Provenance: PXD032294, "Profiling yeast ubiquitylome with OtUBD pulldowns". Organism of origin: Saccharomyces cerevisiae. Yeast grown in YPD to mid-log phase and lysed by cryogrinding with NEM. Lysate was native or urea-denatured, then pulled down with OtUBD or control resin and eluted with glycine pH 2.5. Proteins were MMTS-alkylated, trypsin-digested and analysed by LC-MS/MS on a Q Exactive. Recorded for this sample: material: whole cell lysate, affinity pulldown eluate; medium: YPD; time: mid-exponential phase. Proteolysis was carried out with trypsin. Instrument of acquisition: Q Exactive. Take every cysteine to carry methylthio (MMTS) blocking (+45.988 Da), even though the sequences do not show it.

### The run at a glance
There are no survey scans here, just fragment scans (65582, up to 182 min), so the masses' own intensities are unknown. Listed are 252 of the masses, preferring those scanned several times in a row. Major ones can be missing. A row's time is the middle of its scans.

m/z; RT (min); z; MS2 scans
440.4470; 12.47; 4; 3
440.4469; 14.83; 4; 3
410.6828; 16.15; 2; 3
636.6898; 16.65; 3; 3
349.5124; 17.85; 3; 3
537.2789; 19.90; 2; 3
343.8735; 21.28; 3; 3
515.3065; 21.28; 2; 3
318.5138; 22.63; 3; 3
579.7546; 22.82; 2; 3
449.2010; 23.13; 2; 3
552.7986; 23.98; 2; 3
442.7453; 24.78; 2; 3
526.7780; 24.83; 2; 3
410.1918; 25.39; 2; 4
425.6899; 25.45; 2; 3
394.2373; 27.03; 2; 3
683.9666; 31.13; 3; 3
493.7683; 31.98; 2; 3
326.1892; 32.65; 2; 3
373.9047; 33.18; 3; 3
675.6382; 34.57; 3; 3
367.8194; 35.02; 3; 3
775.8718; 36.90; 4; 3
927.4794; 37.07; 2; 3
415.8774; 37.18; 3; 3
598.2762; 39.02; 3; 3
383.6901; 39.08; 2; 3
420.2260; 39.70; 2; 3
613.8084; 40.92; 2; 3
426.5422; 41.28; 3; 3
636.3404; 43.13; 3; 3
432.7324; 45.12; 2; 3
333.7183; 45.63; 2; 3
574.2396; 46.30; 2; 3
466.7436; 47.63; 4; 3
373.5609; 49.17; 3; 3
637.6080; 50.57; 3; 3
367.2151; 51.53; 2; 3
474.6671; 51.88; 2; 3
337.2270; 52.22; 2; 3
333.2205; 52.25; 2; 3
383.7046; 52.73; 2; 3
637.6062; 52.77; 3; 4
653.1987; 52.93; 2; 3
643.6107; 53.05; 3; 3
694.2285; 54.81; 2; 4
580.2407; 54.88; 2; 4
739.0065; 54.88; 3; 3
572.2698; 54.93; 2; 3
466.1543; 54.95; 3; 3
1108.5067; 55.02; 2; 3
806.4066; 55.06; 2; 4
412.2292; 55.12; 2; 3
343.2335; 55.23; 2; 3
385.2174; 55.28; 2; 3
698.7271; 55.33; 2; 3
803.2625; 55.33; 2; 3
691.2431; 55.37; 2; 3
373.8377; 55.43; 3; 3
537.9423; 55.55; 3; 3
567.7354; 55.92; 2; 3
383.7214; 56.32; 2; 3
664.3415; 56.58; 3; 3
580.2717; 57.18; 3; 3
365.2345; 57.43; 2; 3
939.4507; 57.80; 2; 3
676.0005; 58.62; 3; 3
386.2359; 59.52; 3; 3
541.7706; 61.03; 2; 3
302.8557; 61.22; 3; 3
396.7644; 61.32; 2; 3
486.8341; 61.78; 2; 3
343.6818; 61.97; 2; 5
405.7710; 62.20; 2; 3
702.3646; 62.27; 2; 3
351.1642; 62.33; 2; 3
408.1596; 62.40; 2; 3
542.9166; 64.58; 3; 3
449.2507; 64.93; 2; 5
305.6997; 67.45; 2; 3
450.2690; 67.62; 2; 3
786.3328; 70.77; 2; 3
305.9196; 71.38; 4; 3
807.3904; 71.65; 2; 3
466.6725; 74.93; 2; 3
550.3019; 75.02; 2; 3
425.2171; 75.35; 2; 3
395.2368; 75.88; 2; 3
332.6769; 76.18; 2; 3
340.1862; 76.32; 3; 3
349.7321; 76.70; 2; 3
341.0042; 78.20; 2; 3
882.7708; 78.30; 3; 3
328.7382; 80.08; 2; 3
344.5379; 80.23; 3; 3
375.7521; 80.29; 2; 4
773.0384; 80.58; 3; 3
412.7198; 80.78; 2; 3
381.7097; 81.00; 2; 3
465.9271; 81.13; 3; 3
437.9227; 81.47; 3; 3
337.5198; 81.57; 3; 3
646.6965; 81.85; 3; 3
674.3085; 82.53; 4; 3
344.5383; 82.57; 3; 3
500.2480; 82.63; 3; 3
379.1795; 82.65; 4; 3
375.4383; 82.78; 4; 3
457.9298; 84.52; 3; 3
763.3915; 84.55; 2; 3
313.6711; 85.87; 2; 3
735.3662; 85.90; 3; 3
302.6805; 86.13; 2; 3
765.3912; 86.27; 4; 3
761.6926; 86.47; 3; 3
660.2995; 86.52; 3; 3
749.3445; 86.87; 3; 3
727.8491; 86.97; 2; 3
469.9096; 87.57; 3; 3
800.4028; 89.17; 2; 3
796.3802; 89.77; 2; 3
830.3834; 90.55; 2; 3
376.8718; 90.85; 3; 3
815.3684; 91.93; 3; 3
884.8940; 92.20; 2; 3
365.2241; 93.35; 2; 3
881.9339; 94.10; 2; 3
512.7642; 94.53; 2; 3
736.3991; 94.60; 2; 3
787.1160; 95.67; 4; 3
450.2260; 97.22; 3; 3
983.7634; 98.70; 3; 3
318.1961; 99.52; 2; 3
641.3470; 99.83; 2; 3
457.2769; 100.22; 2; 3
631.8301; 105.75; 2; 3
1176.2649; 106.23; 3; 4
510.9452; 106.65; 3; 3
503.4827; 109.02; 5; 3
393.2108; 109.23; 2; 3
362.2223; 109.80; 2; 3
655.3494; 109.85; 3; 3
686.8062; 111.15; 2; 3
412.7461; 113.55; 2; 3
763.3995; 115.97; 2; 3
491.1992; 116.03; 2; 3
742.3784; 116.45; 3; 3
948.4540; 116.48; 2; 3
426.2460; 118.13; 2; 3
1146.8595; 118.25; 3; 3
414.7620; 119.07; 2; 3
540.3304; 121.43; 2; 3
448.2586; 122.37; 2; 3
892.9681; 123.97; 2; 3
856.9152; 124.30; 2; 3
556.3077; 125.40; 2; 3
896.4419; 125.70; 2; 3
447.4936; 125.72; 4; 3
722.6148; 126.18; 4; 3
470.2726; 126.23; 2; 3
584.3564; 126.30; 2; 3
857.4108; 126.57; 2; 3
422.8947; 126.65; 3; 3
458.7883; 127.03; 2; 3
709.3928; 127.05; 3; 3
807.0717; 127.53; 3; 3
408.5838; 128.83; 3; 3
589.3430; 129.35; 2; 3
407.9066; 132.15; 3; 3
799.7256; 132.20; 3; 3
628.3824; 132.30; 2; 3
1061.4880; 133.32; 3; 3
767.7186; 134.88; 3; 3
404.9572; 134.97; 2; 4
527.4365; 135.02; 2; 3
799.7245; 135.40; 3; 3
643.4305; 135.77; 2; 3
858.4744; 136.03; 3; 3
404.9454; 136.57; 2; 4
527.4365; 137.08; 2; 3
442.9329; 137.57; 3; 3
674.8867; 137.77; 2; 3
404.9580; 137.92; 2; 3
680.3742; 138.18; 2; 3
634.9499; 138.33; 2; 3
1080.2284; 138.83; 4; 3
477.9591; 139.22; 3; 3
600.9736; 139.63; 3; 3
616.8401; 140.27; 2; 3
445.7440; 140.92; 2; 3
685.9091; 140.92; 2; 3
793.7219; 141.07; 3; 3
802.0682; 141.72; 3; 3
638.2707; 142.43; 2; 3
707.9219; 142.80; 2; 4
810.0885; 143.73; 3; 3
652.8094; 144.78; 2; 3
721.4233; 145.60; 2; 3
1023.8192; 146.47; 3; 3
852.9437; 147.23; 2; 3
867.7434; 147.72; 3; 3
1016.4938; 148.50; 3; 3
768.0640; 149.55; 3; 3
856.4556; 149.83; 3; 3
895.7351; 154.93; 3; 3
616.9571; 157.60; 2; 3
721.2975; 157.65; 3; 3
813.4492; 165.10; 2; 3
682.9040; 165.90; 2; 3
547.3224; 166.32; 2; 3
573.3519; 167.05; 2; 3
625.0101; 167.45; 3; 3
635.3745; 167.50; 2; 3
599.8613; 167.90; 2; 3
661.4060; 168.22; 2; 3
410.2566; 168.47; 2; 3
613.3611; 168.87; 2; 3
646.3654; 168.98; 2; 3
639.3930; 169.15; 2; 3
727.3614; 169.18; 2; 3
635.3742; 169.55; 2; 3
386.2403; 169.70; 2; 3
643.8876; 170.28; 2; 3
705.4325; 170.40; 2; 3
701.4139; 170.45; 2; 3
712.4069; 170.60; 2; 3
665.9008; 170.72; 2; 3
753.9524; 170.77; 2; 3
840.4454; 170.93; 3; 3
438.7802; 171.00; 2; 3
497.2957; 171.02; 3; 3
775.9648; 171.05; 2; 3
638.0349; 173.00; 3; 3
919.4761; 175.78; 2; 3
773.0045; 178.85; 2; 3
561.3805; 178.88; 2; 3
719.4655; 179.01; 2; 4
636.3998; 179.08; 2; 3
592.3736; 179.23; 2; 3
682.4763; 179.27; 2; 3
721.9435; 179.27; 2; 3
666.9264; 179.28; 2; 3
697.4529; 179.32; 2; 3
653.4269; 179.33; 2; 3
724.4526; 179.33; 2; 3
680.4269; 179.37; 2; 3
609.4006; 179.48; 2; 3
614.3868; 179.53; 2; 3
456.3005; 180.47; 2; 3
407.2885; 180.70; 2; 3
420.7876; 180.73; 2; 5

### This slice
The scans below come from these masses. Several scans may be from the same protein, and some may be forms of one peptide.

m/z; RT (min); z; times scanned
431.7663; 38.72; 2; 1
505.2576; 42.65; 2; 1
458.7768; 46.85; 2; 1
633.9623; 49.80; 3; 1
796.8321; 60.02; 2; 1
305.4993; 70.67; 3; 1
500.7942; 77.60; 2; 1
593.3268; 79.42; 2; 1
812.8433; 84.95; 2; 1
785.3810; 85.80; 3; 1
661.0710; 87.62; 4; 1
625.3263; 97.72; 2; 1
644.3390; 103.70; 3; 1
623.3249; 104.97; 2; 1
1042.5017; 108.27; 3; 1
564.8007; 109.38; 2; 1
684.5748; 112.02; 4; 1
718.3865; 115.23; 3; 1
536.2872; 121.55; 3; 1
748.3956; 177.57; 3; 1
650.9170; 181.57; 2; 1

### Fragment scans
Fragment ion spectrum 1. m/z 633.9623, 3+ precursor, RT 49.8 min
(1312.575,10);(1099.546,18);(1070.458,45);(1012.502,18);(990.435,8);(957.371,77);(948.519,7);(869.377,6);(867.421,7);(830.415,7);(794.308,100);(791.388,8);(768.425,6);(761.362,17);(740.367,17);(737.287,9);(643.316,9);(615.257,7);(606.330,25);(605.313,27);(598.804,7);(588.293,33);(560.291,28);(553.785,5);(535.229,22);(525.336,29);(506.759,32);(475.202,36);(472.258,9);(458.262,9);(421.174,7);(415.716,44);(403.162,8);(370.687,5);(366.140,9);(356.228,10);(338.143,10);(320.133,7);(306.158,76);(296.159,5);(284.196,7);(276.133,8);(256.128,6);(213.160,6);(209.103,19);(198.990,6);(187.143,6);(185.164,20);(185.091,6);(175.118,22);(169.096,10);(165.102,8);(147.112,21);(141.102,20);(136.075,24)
Fragment ions: 794.308: y7 | 957.371: y8 | 306.158: y2 | 1070.458: y9 | 415.716: b6^2+ | 475.202: b4 | 588.293: b5 | 560.291: a5 | 136.075: immonium Y | 175.118: y1 | 535.229: y4 | 209.103: b2 | 338.143: b3 | 356.228: internal IK[GG] | 1312.575: y10 | 737.287: y6 | 472.258: b7^2+ | 830.415: b6 | 320.133: b3-H2O | 553.785: b8^2+
Likeliest peptide: HAEHIK[GG]LYGSDNDMR - 0.90

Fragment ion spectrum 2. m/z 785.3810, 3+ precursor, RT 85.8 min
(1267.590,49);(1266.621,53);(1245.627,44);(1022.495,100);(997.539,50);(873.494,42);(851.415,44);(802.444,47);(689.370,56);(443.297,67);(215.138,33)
Fragment ions: 1022.495: y12 | 689.370: b5 | 802.444: b6 | 1245.627: b11 | 851.415: y9 | 873.494: b7
Likeliest peptide: YRQQLLADEAGSGGGGGSGFEVAK - 0.90

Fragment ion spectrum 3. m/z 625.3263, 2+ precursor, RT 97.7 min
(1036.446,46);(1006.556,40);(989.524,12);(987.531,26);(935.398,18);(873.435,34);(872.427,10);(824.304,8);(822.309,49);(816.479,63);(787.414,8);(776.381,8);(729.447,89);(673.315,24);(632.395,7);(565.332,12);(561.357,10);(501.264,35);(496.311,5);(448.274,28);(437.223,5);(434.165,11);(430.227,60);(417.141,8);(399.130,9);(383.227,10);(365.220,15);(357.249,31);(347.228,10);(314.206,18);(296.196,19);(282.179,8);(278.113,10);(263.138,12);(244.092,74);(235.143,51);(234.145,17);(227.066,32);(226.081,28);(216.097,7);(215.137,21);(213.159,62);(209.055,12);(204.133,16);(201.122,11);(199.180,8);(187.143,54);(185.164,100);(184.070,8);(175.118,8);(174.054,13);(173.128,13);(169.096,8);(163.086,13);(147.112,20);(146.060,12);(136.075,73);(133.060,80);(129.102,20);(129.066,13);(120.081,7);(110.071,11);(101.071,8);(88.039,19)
Fragment ions: 729.447: y7 | 244.092: b2 | 816.479: y8 | 1006.556: y9 | 227.066: b2-NH3 | 448.274: y4 | 226.081: b2-H2O | 129.102: y1-H2O | 147.112: y1 | 88.039: a1 | 234.145: y2 | 989.524: y9-NH3 | 434.165: b3 | 383.227: internal PALT | 347.228: y3 | 561.357: y5 | 417.141: b3-NH3 | 101.071: immonium Q | 282.179: internal PAL | 632.395: y6 | 216.097: a2 | 496.311: internal PALTL
Likeliest peptide: DQW[Trp->Kynurenin]SPALTLSK - 0.90

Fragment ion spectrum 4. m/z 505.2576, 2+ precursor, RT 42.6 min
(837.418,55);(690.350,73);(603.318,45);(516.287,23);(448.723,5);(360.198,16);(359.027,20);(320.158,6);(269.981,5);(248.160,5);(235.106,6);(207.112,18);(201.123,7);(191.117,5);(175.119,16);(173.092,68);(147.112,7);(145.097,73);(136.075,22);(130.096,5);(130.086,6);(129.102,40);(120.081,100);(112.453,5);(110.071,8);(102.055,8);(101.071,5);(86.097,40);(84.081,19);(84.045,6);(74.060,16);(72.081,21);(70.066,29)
Fragment ions: 120.081: immonium F | 145.097: a2 | 690.350: y7 | 173.092: b2 | 837.418: y8 | 603.318: y6 | 516.287: y5 | 72.081: immonium V | 207.112: internal FS-CO | 360.198: y3 | 175.119: y1 | 74.060: a1 | 320.158: b3 | 235.106: internal FS
Likeliest peptide: TAFSSGVANR - 0.99

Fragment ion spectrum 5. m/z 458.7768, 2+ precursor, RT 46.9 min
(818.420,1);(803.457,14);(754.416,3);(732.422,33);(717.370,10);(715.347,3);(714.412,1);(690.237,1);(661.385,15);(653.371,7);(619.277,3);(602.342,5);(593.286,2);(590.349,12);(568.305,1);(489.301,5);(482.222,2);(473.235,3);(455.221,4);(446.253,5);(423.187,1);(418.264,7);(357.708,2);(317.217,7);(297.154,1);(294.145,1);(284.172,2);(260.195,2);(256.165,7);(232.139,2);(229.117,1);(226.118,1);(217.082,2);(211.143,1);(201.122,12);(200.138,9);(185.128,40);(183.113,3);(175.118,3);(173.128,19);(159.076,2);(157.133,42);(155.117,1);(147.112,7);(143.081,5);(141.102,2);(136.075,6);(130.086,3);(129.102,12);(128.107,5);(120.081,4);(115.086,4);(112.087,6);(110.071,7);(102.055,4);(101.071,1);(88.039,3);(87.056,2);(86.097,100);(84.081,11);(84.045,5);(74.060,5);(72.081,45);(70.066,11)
Fragment ions: 86.097: immonium L/I | 157.133: a2 | 185.128: b2 | 732.422: y8 | 661.385: y7 | 803.457: y9 | 590.349: y6 | 129.102: y1-H2O | 84.081: immonium K-NH3 | 418.264: y4 | 317.217: y3 | 256.165: b3 | 147.112: y1 | 489.301: y5 | 143.081: internal AA | 74.060: immonium T | 115.086: internal AA-CO | 130.086: y1-NH3 | 159.076: internal TG | 260.195: y2 | 357.708: y8-H2O^2+ | 714.412: y8-H2O
Likeliest peptide: LAAATATGIK - 0.99

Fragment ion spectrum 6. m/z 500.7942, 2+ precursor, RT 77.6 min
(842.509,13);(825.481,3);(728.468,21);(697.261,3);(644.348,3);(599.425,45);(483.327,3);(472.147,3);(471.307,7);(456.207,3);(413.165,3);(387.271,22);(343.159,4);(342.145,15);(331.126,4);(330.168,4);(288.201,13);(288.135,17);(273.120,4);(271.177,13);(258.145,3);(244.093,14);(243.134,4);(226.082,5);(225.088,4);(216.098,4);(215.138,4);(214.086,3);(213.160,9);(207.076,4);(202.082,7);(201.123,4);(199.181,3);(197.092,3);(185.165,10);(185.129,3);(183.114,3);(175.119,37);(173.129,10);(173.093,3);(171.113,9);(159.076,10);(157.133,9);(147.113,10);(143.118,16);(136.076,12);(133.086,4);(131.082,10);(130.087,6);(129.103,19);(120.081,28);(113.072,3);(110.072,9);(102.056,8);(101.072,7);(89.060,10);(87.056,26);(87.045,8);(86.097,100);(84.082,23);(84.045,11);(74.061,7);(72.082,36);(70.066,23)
Fragment ions: 86.097: immonium L/I | 599.425: y5 | 175.119: y1 | 72.082: immonium V | 87.056: immonium N | 387.271: y3 | 728.468: y6 | 244.093: internal NE | 288.201: y2 | 271.177: y2-NH3 | 842.509: y7 | 84.045: immonium E-H2O | 159.076: b2 | 185.165: internal VL-CO | 131.082: a2 | 213.160: internal VL | 102.056: immonium E | 202.082: internal SN | 226.082: internal NE-H2O | 216.098: internal NE-CO | 343.159: internal NEV | 273.120: b3 | 331.126: internal SNE | 825.481: y7-NH3 | 483.327: y4-NH3
Likeliest peptide: ASNEVLVLR - 0.99

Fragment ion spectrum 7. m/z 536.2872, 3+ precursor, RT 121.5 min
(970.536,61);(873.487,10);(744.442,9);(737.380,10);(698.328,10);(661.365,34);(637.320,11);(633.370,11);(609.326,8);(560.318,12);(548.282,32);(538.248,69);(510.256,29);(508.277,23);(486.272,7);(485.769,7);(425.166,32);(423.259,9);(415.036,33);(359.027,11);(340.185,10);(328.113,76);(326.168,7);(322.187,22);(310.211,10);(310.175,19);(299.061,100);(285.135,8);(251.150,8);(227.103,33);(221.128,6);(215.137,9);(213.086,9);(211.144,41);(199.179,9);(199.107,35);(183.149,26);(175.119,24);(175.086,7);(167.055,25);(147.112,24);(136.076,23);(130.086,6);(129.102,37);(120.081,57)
Fragment ions: 328.113: b3 | 538.248: b5 | 970.536: y8 | 129.102: y1-H2O | 661.365: internal PEIAHI | 425.166: b4 | 548.282: internal PEIAH | 510.256: a5 | 147.112: y1 | 136.076: immonium Y | 322.187: internal IAH | 310.175: y2 | 560.318: y4 | 637.320: b6 | 873.487: y7 | 340.185: internal PEI | 310.211: internal PLV | 213.086: b2 | 423.259: y3 | 744.442: y6 | 609.326: a6 | 486.272: y8^2+ iso1 | 485.769: y8^2+ | 326.168: internal DPL | 130.086: y1-NH3
Likeliest peptide: PDDPLVPEIAHIYK - 0.99

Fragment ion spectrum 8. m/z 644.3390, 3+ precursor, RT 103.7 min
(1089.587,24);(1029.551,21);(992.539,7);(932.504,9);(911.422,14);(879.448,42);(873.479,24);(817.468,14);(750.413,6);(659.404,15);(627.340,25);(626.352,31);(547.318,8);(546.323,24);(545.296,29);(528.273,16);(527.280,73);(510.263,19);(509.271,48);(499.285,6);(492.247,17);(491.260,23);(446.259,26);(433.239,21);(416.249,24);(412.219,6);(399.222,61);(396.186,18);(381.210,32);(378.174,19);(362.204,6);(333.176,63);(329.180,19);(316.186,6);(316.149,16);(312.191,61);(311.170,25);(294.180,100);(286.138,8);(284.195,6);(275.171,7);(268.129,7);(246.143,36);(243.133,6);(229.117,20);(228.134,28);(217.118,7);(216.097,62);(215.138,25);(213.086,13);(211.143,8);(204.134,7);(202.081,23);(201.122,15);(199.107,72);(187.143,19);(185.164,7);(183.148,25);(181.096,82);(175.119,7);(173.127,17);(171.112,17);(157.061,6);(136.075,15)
Fragment ions: 546.323: y6 | 202.081: b2 | 1029.551: y11 | 433.239: y5 | 659.404: y7 | 817.468: y9 | 932.504: y10 | 204.134: y2 | 275.171: y3 | 362.204: y4
Likeliest peptide: SNINTLTASPDGTLIASAGK - 0.90

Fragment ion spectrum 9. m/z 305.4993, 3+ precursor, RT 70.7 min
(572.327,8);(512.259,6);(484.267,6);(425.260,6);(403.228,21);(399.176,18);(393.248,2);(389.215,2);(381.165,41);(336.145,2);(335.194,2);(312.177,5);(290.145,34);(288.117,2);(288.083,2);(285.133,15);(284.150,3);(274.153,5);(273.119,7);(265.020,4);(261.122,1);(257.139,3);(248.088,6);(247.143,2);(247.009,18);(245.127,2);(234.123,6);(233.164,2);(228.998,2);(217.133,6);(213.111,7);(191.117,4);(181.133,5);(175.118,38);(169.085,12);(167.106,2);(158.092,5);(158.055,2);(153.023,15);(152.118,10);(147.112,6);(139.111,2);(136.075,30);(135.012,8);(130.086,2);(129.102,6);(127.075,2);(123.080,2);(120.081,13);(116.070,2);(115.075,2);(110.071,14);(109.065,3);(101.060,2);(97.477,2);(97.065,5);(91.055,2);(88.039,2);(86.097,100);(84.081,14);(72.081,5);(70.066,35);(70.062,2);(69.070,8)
Fragment ions: 86.097: immonium L/I | 381.165: b3-H2O | 175.118: y1 | 290.145: y2 | 403.228: y3 | 399.176: b3 | 285.133: b2 | 110.071: immonium H | 120.081: immonium F | 273.119: y2-NH3 | 484.267: a4 | 512.259: b4 | 158.092: y1-NH3 | 257.139: a2 | 88.039: immonium D | 389.215: y6^2+
Likeliest peptide: HFNILDR - 0.99

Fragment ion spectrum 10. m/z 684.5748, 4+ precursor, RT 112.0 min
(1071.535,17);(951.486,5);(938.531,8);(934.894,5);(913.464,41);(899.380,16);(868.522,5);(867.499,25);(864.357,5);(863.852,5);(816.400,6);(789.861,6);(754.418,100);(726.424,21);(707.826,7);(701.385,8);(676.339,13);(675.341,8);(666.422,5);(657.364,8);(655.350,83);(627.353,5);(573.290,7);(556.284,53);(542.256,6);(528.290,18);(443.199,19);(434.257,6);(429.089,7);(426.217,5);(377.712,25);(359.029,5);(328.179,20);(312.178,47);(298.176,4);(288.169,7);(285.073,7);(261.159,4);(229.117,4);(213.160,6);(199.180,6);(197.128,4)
Fragment ions: 754.418: b7 | 655.350: b6 | 556.284: b5 | 312.178: y2 | 913.464: y7 | 377.712: b7^2+ | 867.499: b8 | 726.424: a7 | 328.179: b6^2+ | 443.199: b4 | 528.290: a5 | 1071.535: y9 | 899.380: y15^2+ | 701.385: y5 | 938.531: b9 | 573.290: y4 | 707.826: y12^2+ | 213.160: internal IV | 816.400: y6 | 434.257: b8^2+ | 864.357: y14^2+ iso1 | 627.353: a6 | 934.894: y16^2+ | 426.217: y3 | 863.852: y14^2+
Likeliest peptide: RGDNIVVLAACYNNDGTPN[Deamidated]KFNHR - 0.95

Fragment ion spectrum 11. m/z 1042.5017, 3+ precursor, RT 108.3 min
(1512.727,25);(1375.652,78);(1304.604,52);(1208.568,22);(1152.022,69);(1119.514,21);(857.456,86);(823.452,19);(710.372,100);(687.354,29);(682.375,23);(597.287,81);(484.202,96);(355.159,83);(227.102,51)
Fragment ions: 710.372: b6 | 484.202: b4 | 857.456: y9 | 355.159: b3 | 597.287: b5 | 1375.652: y15 | 1152.022: y23^2+ | 1304.604: y14 | 227.102: b2 | 687.354: y7 | 1512.727: y16 | 682.375: a6 | 1208.568: y24^2+ | 823.452: b7
Likeliest peptide: PEQELLIGQEM[Oxidation]N[Deamidated]TLHAGSSTDGINVGNAGR - 0.70; else PEQELLIGQ[Deamidated]EM[Oxidation]NTLHAGSSTDGINVGNAGR - 0.15

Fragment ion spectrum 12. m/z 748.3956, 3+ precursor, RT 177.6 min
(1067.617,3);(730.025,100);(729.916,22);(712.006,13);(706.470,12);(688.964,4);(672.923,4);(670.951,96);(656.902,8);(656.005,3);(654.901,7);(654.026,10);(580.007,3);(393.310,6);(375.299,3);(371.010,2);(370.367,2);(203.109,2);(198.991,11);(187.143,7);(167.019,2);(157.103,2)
Fragment ions: none
Likeliest peptide: unidentified

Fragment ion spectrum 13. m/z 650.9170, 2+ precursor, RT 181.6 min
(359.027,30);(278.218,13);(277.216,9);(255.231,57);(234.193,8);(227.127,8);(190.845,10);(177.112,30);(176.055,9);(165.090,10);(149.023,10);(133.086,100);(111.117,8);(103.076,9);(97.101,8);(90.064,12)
Fragment ions: none
Likeliest peptide: none found

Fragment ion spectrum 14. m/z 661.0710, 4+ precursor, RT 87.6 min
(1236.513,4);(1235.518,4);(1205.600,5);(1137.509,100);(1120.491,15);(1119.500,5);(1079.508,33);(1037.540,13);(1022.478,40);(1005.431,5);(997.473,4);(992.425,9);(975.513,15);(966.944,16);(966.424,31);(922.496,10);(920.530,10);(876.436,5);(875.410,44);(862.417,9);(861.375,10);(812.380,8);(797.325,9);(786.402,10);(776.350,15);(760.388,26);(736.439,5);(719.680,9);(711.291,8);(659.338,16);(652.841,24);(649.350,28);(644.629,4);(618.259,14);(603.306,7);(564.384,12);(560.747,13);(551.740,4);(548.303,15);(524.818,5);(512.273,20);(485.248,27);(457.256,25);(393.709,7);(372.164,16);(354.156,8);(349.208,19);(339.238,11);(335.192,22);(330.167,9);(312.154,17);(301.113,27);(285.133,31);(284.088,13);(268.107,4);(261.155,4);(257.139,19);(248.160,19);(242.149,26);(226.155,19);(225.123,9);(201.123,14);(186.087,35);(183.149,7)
Fragment ions: 186.087: internal GAG | 649.350: y6 | 301.113: internal N[Deamidated]GAG | 485.248: b4 | 457.256: a4 | 335.192: y3 | 248.160: y2 | 372.164: internal SFH | 548.303: y5 | 1120.491: y11 | 618.259: y12^2+ | 201.123: b2 | 560.747: y11^2+ | 564.384: internal PKPLK | 339.238: internal KPL | 920.530: b8 | 786.402: y7 | 861.375: y16^2+ | 719.680: y20^3+ | 797.325: y15^2+ | 992.425: y9 | 711.291: y13^2+ | 354.156: internal SFH-H2O | 393.709: y7^2+ | 524.818: b9^2+ | 1236.513: y12 iso1 | 644.629: y18^3+ | 1235.518: y12 | 551.740: y11-H2O^2+
Likeliest peptide: ISFHPKPLKGDWN[Deamidated]GAGCHTNVSTK - 0.99

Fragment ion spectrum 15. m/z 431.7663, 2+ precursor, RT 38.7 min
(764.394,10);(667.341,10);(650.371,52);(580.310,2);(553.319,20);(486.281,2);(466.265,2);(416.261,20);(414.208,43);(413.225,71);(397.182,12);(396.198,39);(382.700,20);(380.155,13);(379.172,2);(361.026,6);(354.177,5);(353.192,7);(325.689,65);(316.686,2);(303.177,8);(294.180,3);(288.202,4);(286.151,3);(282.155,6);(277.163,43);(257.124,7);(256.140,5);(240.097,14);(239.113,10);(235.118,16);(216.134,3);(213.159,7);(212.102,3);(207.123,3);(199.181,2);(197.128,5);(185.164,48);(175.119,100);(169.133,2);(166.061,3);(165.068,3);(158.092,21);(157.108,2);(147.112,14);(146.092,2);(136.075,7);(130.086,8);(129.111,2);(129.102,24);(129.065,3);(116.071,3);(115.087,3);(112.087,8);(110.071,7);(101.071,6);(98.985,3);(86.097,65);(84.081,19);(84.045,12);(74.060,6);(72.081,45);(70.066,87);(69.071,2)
Fragment ions: 175.119: y1 | 70.066: immonium P | 86.097: immonium L/I | 325.689: y5^2+ | 650.371: y5 | 185.164: a2 | 72.081: immonium V | 277.163: y4^2+ | 158.092: y1-NH3 | 416.261: y3 | 553.319: y4 | 235.118: internal PH | 84.045: immonium Q-NH3 | 112.087: immonium R-NH3 | 213.159: b2 | 110.071: immonium H | 101.071: immonium Q | 197.128: internal VP | 288.202: y2 | 207.123: internal PH-CO | 169.133: internal VP-CO | 157.108: y1-H2O
Likeliest peptide: LVPHQLR - 0.95

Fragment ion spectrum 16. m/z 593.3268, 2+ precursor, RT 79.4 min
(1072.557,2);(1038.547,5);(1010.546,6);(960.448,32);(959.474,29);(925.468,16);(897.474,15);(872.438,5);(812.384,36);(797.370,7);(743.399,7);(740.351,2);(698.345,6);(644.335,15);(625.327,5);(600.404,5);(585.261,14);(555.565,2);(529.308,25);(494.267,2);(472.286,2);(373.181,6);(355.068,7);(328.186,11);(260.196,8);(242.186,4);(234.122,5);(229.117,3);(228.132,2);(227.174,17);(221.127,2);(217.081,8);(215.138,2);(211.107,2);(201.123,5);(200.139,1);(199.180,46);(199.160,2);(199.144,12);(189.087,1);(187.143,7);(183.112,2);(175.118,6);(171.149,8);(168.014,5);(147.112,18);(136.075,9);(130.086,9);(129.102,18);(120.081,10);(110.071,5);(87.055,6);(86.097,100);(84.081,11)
Fragment ions: 86.097: immonium L/I | 199.180: a2 | 959.474: y9 | 529.308: y5 | 227.174: b2 | 644.335: y6 | 217.081: internal SE | 743.399: y7 | 175.118: y1 | 872.438: y8 | 201.123: internal LS | 229.117: internal EV | 1072.557: y10 | 211.107: internal EV-H2O | 183.112: internal LS-H2O | 472.286: y4 | 189.087: internal SE-CO
Likeliest peptide: LLSEVDGPISR - 0.99

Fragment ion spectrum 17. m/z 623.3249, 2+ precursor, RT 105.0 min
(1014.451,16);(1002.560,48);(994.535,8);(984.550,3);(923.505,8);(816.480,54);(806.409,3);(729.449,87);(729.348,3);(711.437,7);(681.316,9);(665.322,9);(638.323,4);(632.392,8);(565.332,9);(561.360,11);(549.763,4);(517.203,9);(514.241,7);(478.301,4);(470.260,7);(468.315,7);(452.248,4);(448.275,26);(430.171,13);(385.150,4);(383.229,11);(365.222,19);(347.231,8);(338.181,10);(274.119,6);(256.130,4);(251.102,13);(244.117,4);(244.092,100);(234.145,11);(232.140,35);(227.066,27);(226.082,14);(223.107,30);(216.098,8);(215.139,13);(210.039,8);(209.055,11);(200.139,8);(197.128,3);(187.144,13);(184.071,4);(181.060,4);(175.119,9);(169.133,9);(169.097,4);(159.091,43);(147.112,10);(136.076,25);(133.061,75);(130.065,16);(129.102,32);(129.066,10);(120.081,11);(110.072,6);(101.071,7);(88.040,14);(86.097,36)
Compared with scan 3, the neutral mass is about 4.00 Da lighter. Recurring here: scan 3's y1, y2, y3, y4, y5, y6, y7 and y8. Moved by the same mass: scan 3's b3 to 430.171, y9 to 1002.560.
Fragment ions: 244.092: b2 | 729.449: y7 | 816.480: y8 | 1002.560: y9 | 159.091: immonium W | 86.097: immonium L/I | 129.102: y1-H2O | 227.066: b2-NH3 | 448.275: y4 | 88.040: a1 | 226.082: b2-H2O | 187.144: internal LT-CO | 215.139: internal LT | 430.171: b3 | 561.360: y5 | 383.229: internal PALT | 234.145: y2 | 147.112: y1 | 517.203: b4 | 216.098: a2 | 632.392: y6 | 347.231: y3 | 101.071: immonium Q | 711.437: y7-H2O | 274.119: internal WS | 256.130: internal SPA | 169.097: internal PA | 984.550: y9-H2O | 197.128: internal LT-H2O
Likeliest peptide: DQWSPALTLSK - 0.99

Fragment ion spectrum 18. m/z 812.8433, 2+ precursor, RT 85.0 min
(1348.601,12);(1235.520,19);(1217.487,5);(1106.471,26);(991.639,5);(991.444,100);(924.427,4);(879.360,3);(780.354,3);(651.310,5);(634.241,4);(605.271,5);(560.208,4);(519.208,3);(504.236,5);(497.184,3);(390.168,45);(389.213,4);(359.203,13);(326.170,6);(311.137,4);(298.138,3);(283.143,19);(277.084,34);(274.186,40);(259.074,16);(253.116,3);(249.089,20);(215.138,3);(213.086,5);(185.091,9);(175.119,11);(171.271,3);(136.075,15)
Fragment ions: 991.444: y8 | 390.168: b3 | 274.186: y2 | 277.084: b2 | 1106.471: y9 | 249.089: a2 | 1235.520: y10 | 259.074: b2-H2O | 1348.601: y11 | 175.119: y1 | 326.170: b3-CH4SO | 504.236: y4 | 651.310: y5 | 213.086: b2-CH4SO | 1217.487: y10-H2O | 634.241: b5 | 389.213: y3 | 780.354: y6 | 519.208: b4
Likeliest peptide: M[Oxidation]ELEDPNEFDDVR - 0.99

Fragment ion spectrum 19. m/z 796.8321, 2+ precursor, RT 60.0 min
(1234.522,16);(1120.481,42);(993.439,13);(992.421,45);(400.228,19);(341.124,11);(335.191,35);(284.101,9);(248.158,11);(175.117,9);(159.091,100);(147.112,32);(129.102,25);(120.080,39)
Against scan 14, the neutral mass is about 1048.61 Da lighter. Recurring here: scan 14's y2, y3, y9 and y11.
Fragment ions: 159.091: immonium W | 992.421: y9 | 1120.481: y11 | 335.191: y3 | 147.112: y1 | 129.102: y1-H2O | 1234.522: y12 | 248.158: y2 | 341.124: b3-H2O
Likeliest peptide: GDWNGAGCHTNVSTK - 0.90

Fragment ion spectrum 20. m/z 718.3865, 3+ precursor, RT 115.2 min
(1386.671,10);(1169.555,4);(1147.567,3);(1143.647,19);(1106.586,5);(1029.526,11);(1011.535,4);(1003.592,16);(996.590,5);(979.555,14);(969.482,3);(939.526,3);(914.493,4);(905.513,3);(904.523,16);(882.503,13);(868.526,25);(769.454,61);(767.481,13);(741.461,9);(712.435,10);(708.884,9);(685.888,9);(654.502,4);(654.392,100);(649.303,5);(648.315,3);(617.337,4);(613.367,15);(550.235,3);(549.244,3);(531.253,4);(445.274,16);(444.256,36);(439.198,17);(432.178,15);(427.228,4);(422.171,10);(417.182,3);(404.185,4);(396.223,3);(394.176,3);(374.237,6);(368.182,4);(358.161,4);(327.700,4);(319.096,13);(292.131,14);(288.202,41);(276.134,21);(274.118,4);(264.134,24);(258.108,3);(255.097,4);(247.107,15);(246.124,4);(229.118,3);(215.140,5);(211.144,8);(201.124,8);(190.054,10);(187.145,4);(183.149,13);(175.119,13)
Fragment ions: 654.392: y6 | 444.256: y4 | 882.503: y8 | 767.481: y7 | 175.119: y1 | 1029.526: b9 | 1386.671: b12 | 201.124: b2 | 358.161: internal DLE | 1011.535: y9 | 327.700: y6^2+ | 427.228: y4-NH3 | 914.493: b8
Likeliest peptide: ISQETQKVDLEDLPLPATR - 0.99

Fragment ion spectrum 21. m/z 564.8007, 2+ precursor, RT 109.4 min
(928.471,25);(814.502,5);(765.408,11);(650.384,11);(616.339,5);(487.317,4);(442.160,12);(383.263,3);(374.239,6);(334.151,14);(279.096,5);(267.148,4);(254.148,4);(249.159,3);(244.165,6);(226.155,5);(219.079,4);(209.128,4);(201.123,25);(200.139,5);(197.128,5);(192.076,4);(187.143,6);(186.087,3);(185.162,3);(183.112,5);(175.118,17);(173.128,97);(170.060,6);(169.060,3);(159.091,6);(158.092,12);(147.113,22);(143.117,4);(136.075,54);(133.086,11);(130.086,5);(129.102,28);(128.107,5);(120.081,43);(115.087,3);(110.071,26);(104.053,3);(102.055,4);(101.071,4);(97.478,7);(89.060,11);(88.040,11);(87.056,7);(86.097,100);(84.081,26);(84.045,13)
Fragment ions: 86.097: immonium L/I | 173.128: a2 | 136.075: immonium Y | 129.102: y1-H2O | 84.081: immonium K-NH3 | 201.123: b2 | 928.471: y7 | 147.113: y1 | 84.045: immonium Q-NH3 | 442.160: internal YDY | 650.384: y5 | 88.040: immonium D | 765.408: y6 | 374.239: y3 | 244.165: y4^2+ | 130.086: y1-NH3 | 183.112: b2-H2O | 279.096: internal YD | 101.071: immonium Q | 487.317: y4
Likeliest peptide: SIYDYIQVK - 0.99

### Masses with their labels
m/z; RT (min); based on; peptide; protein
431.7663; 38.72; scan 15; LVPHQLR; BSD2
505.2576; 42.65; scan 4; TAFSSGVANR; GLN1
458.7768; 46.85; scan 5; LAAATATGIK; ASC1
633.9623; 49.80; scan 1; HAEHIK[GG]LYGSDNDMR; GLN1
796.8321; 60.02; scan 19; GDWNGAGCHTNVSTK; GLN1
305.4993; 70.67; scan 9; HFNILDR; BSD2
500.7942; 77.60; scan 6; ASNEVLVLR; ASC1
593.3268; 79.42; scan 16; LLSEVDGPISR; YLR419W
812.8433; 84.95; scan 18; M[Oxidation]ELEDPNEFDDVR; BSD2
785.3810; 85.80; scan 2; YRQQLLADEAGSGGGGGSGFEVAK; RBG2
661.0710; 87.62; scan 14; ISFHPKPLKGDWN[Deamidated]GAGCHTNVSTK; GLN1
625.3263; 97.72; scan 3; DQW[Trp->Kynurenin]SPALTLSK; UBC4 (or a close relative)
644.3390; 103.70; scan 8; SNINTLTASPDGTLIASAGK; ASC1
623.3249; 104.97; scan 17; DQWSPALTLSK; UBC4 (or a close relative)
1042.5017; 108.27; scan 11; PEQELLIGQEM[Oxidation]N[Deamidated]TLHAGSSTDGINVGNAGR (uncertain); BSD2
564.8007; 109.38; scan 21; SIYDYIQVK; BSD2
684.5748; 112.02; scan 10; RGDNIVVLAACYNNDGTPN[Deamidated]KFNHR; GLN1
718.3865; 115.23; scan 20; ISQETQKVDLEDLPLPATR; YLR419W
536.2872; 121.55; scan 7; PDDPLVPEIAHIYK; UBC4
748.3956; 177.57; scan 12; not assigned; -
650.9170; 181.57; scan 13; not assigned; -

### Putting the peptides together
- Scans 1, 4, 10, 14 and 19: 5 peptides of Glutamine synthetase (GLN1, P32288). These scans cover residues 88-111, 233-256, 278-292 and 303-312 of its 370 residues.
- Scans 3, 7 and 17: 2 peptides of Ubiquitin-conjugating enzyme E2 4 (UBC4, P15731). These scans cover residues 92-102 and 116-129 of its 148 residues. 1 of the peptides could also come from a close relative.
- Scans 5, 6 and 8: 3 peptides of Small ribosomal subunit protein RACK1 (ASC1, P38011). These scans cover residues 2-10, 197-216 and 252-261 of its 319 residues.
- Scans 9, 11, 15, 18 and 21: 5 peptides of Metal homeostatis protein BSD2 (BSD2, P38356). These scans cover residues 2-31, 69-75, 88-94, 243-255 and 299-307 of its 321 residues.
- Scans 16 and 20: 2 peptides of Putative ATP-dependent RNA helicase YLR419W (YLR419W, Q06698). These scans cover residues 1264-1282 and 1304-1314 of its 1435 residues.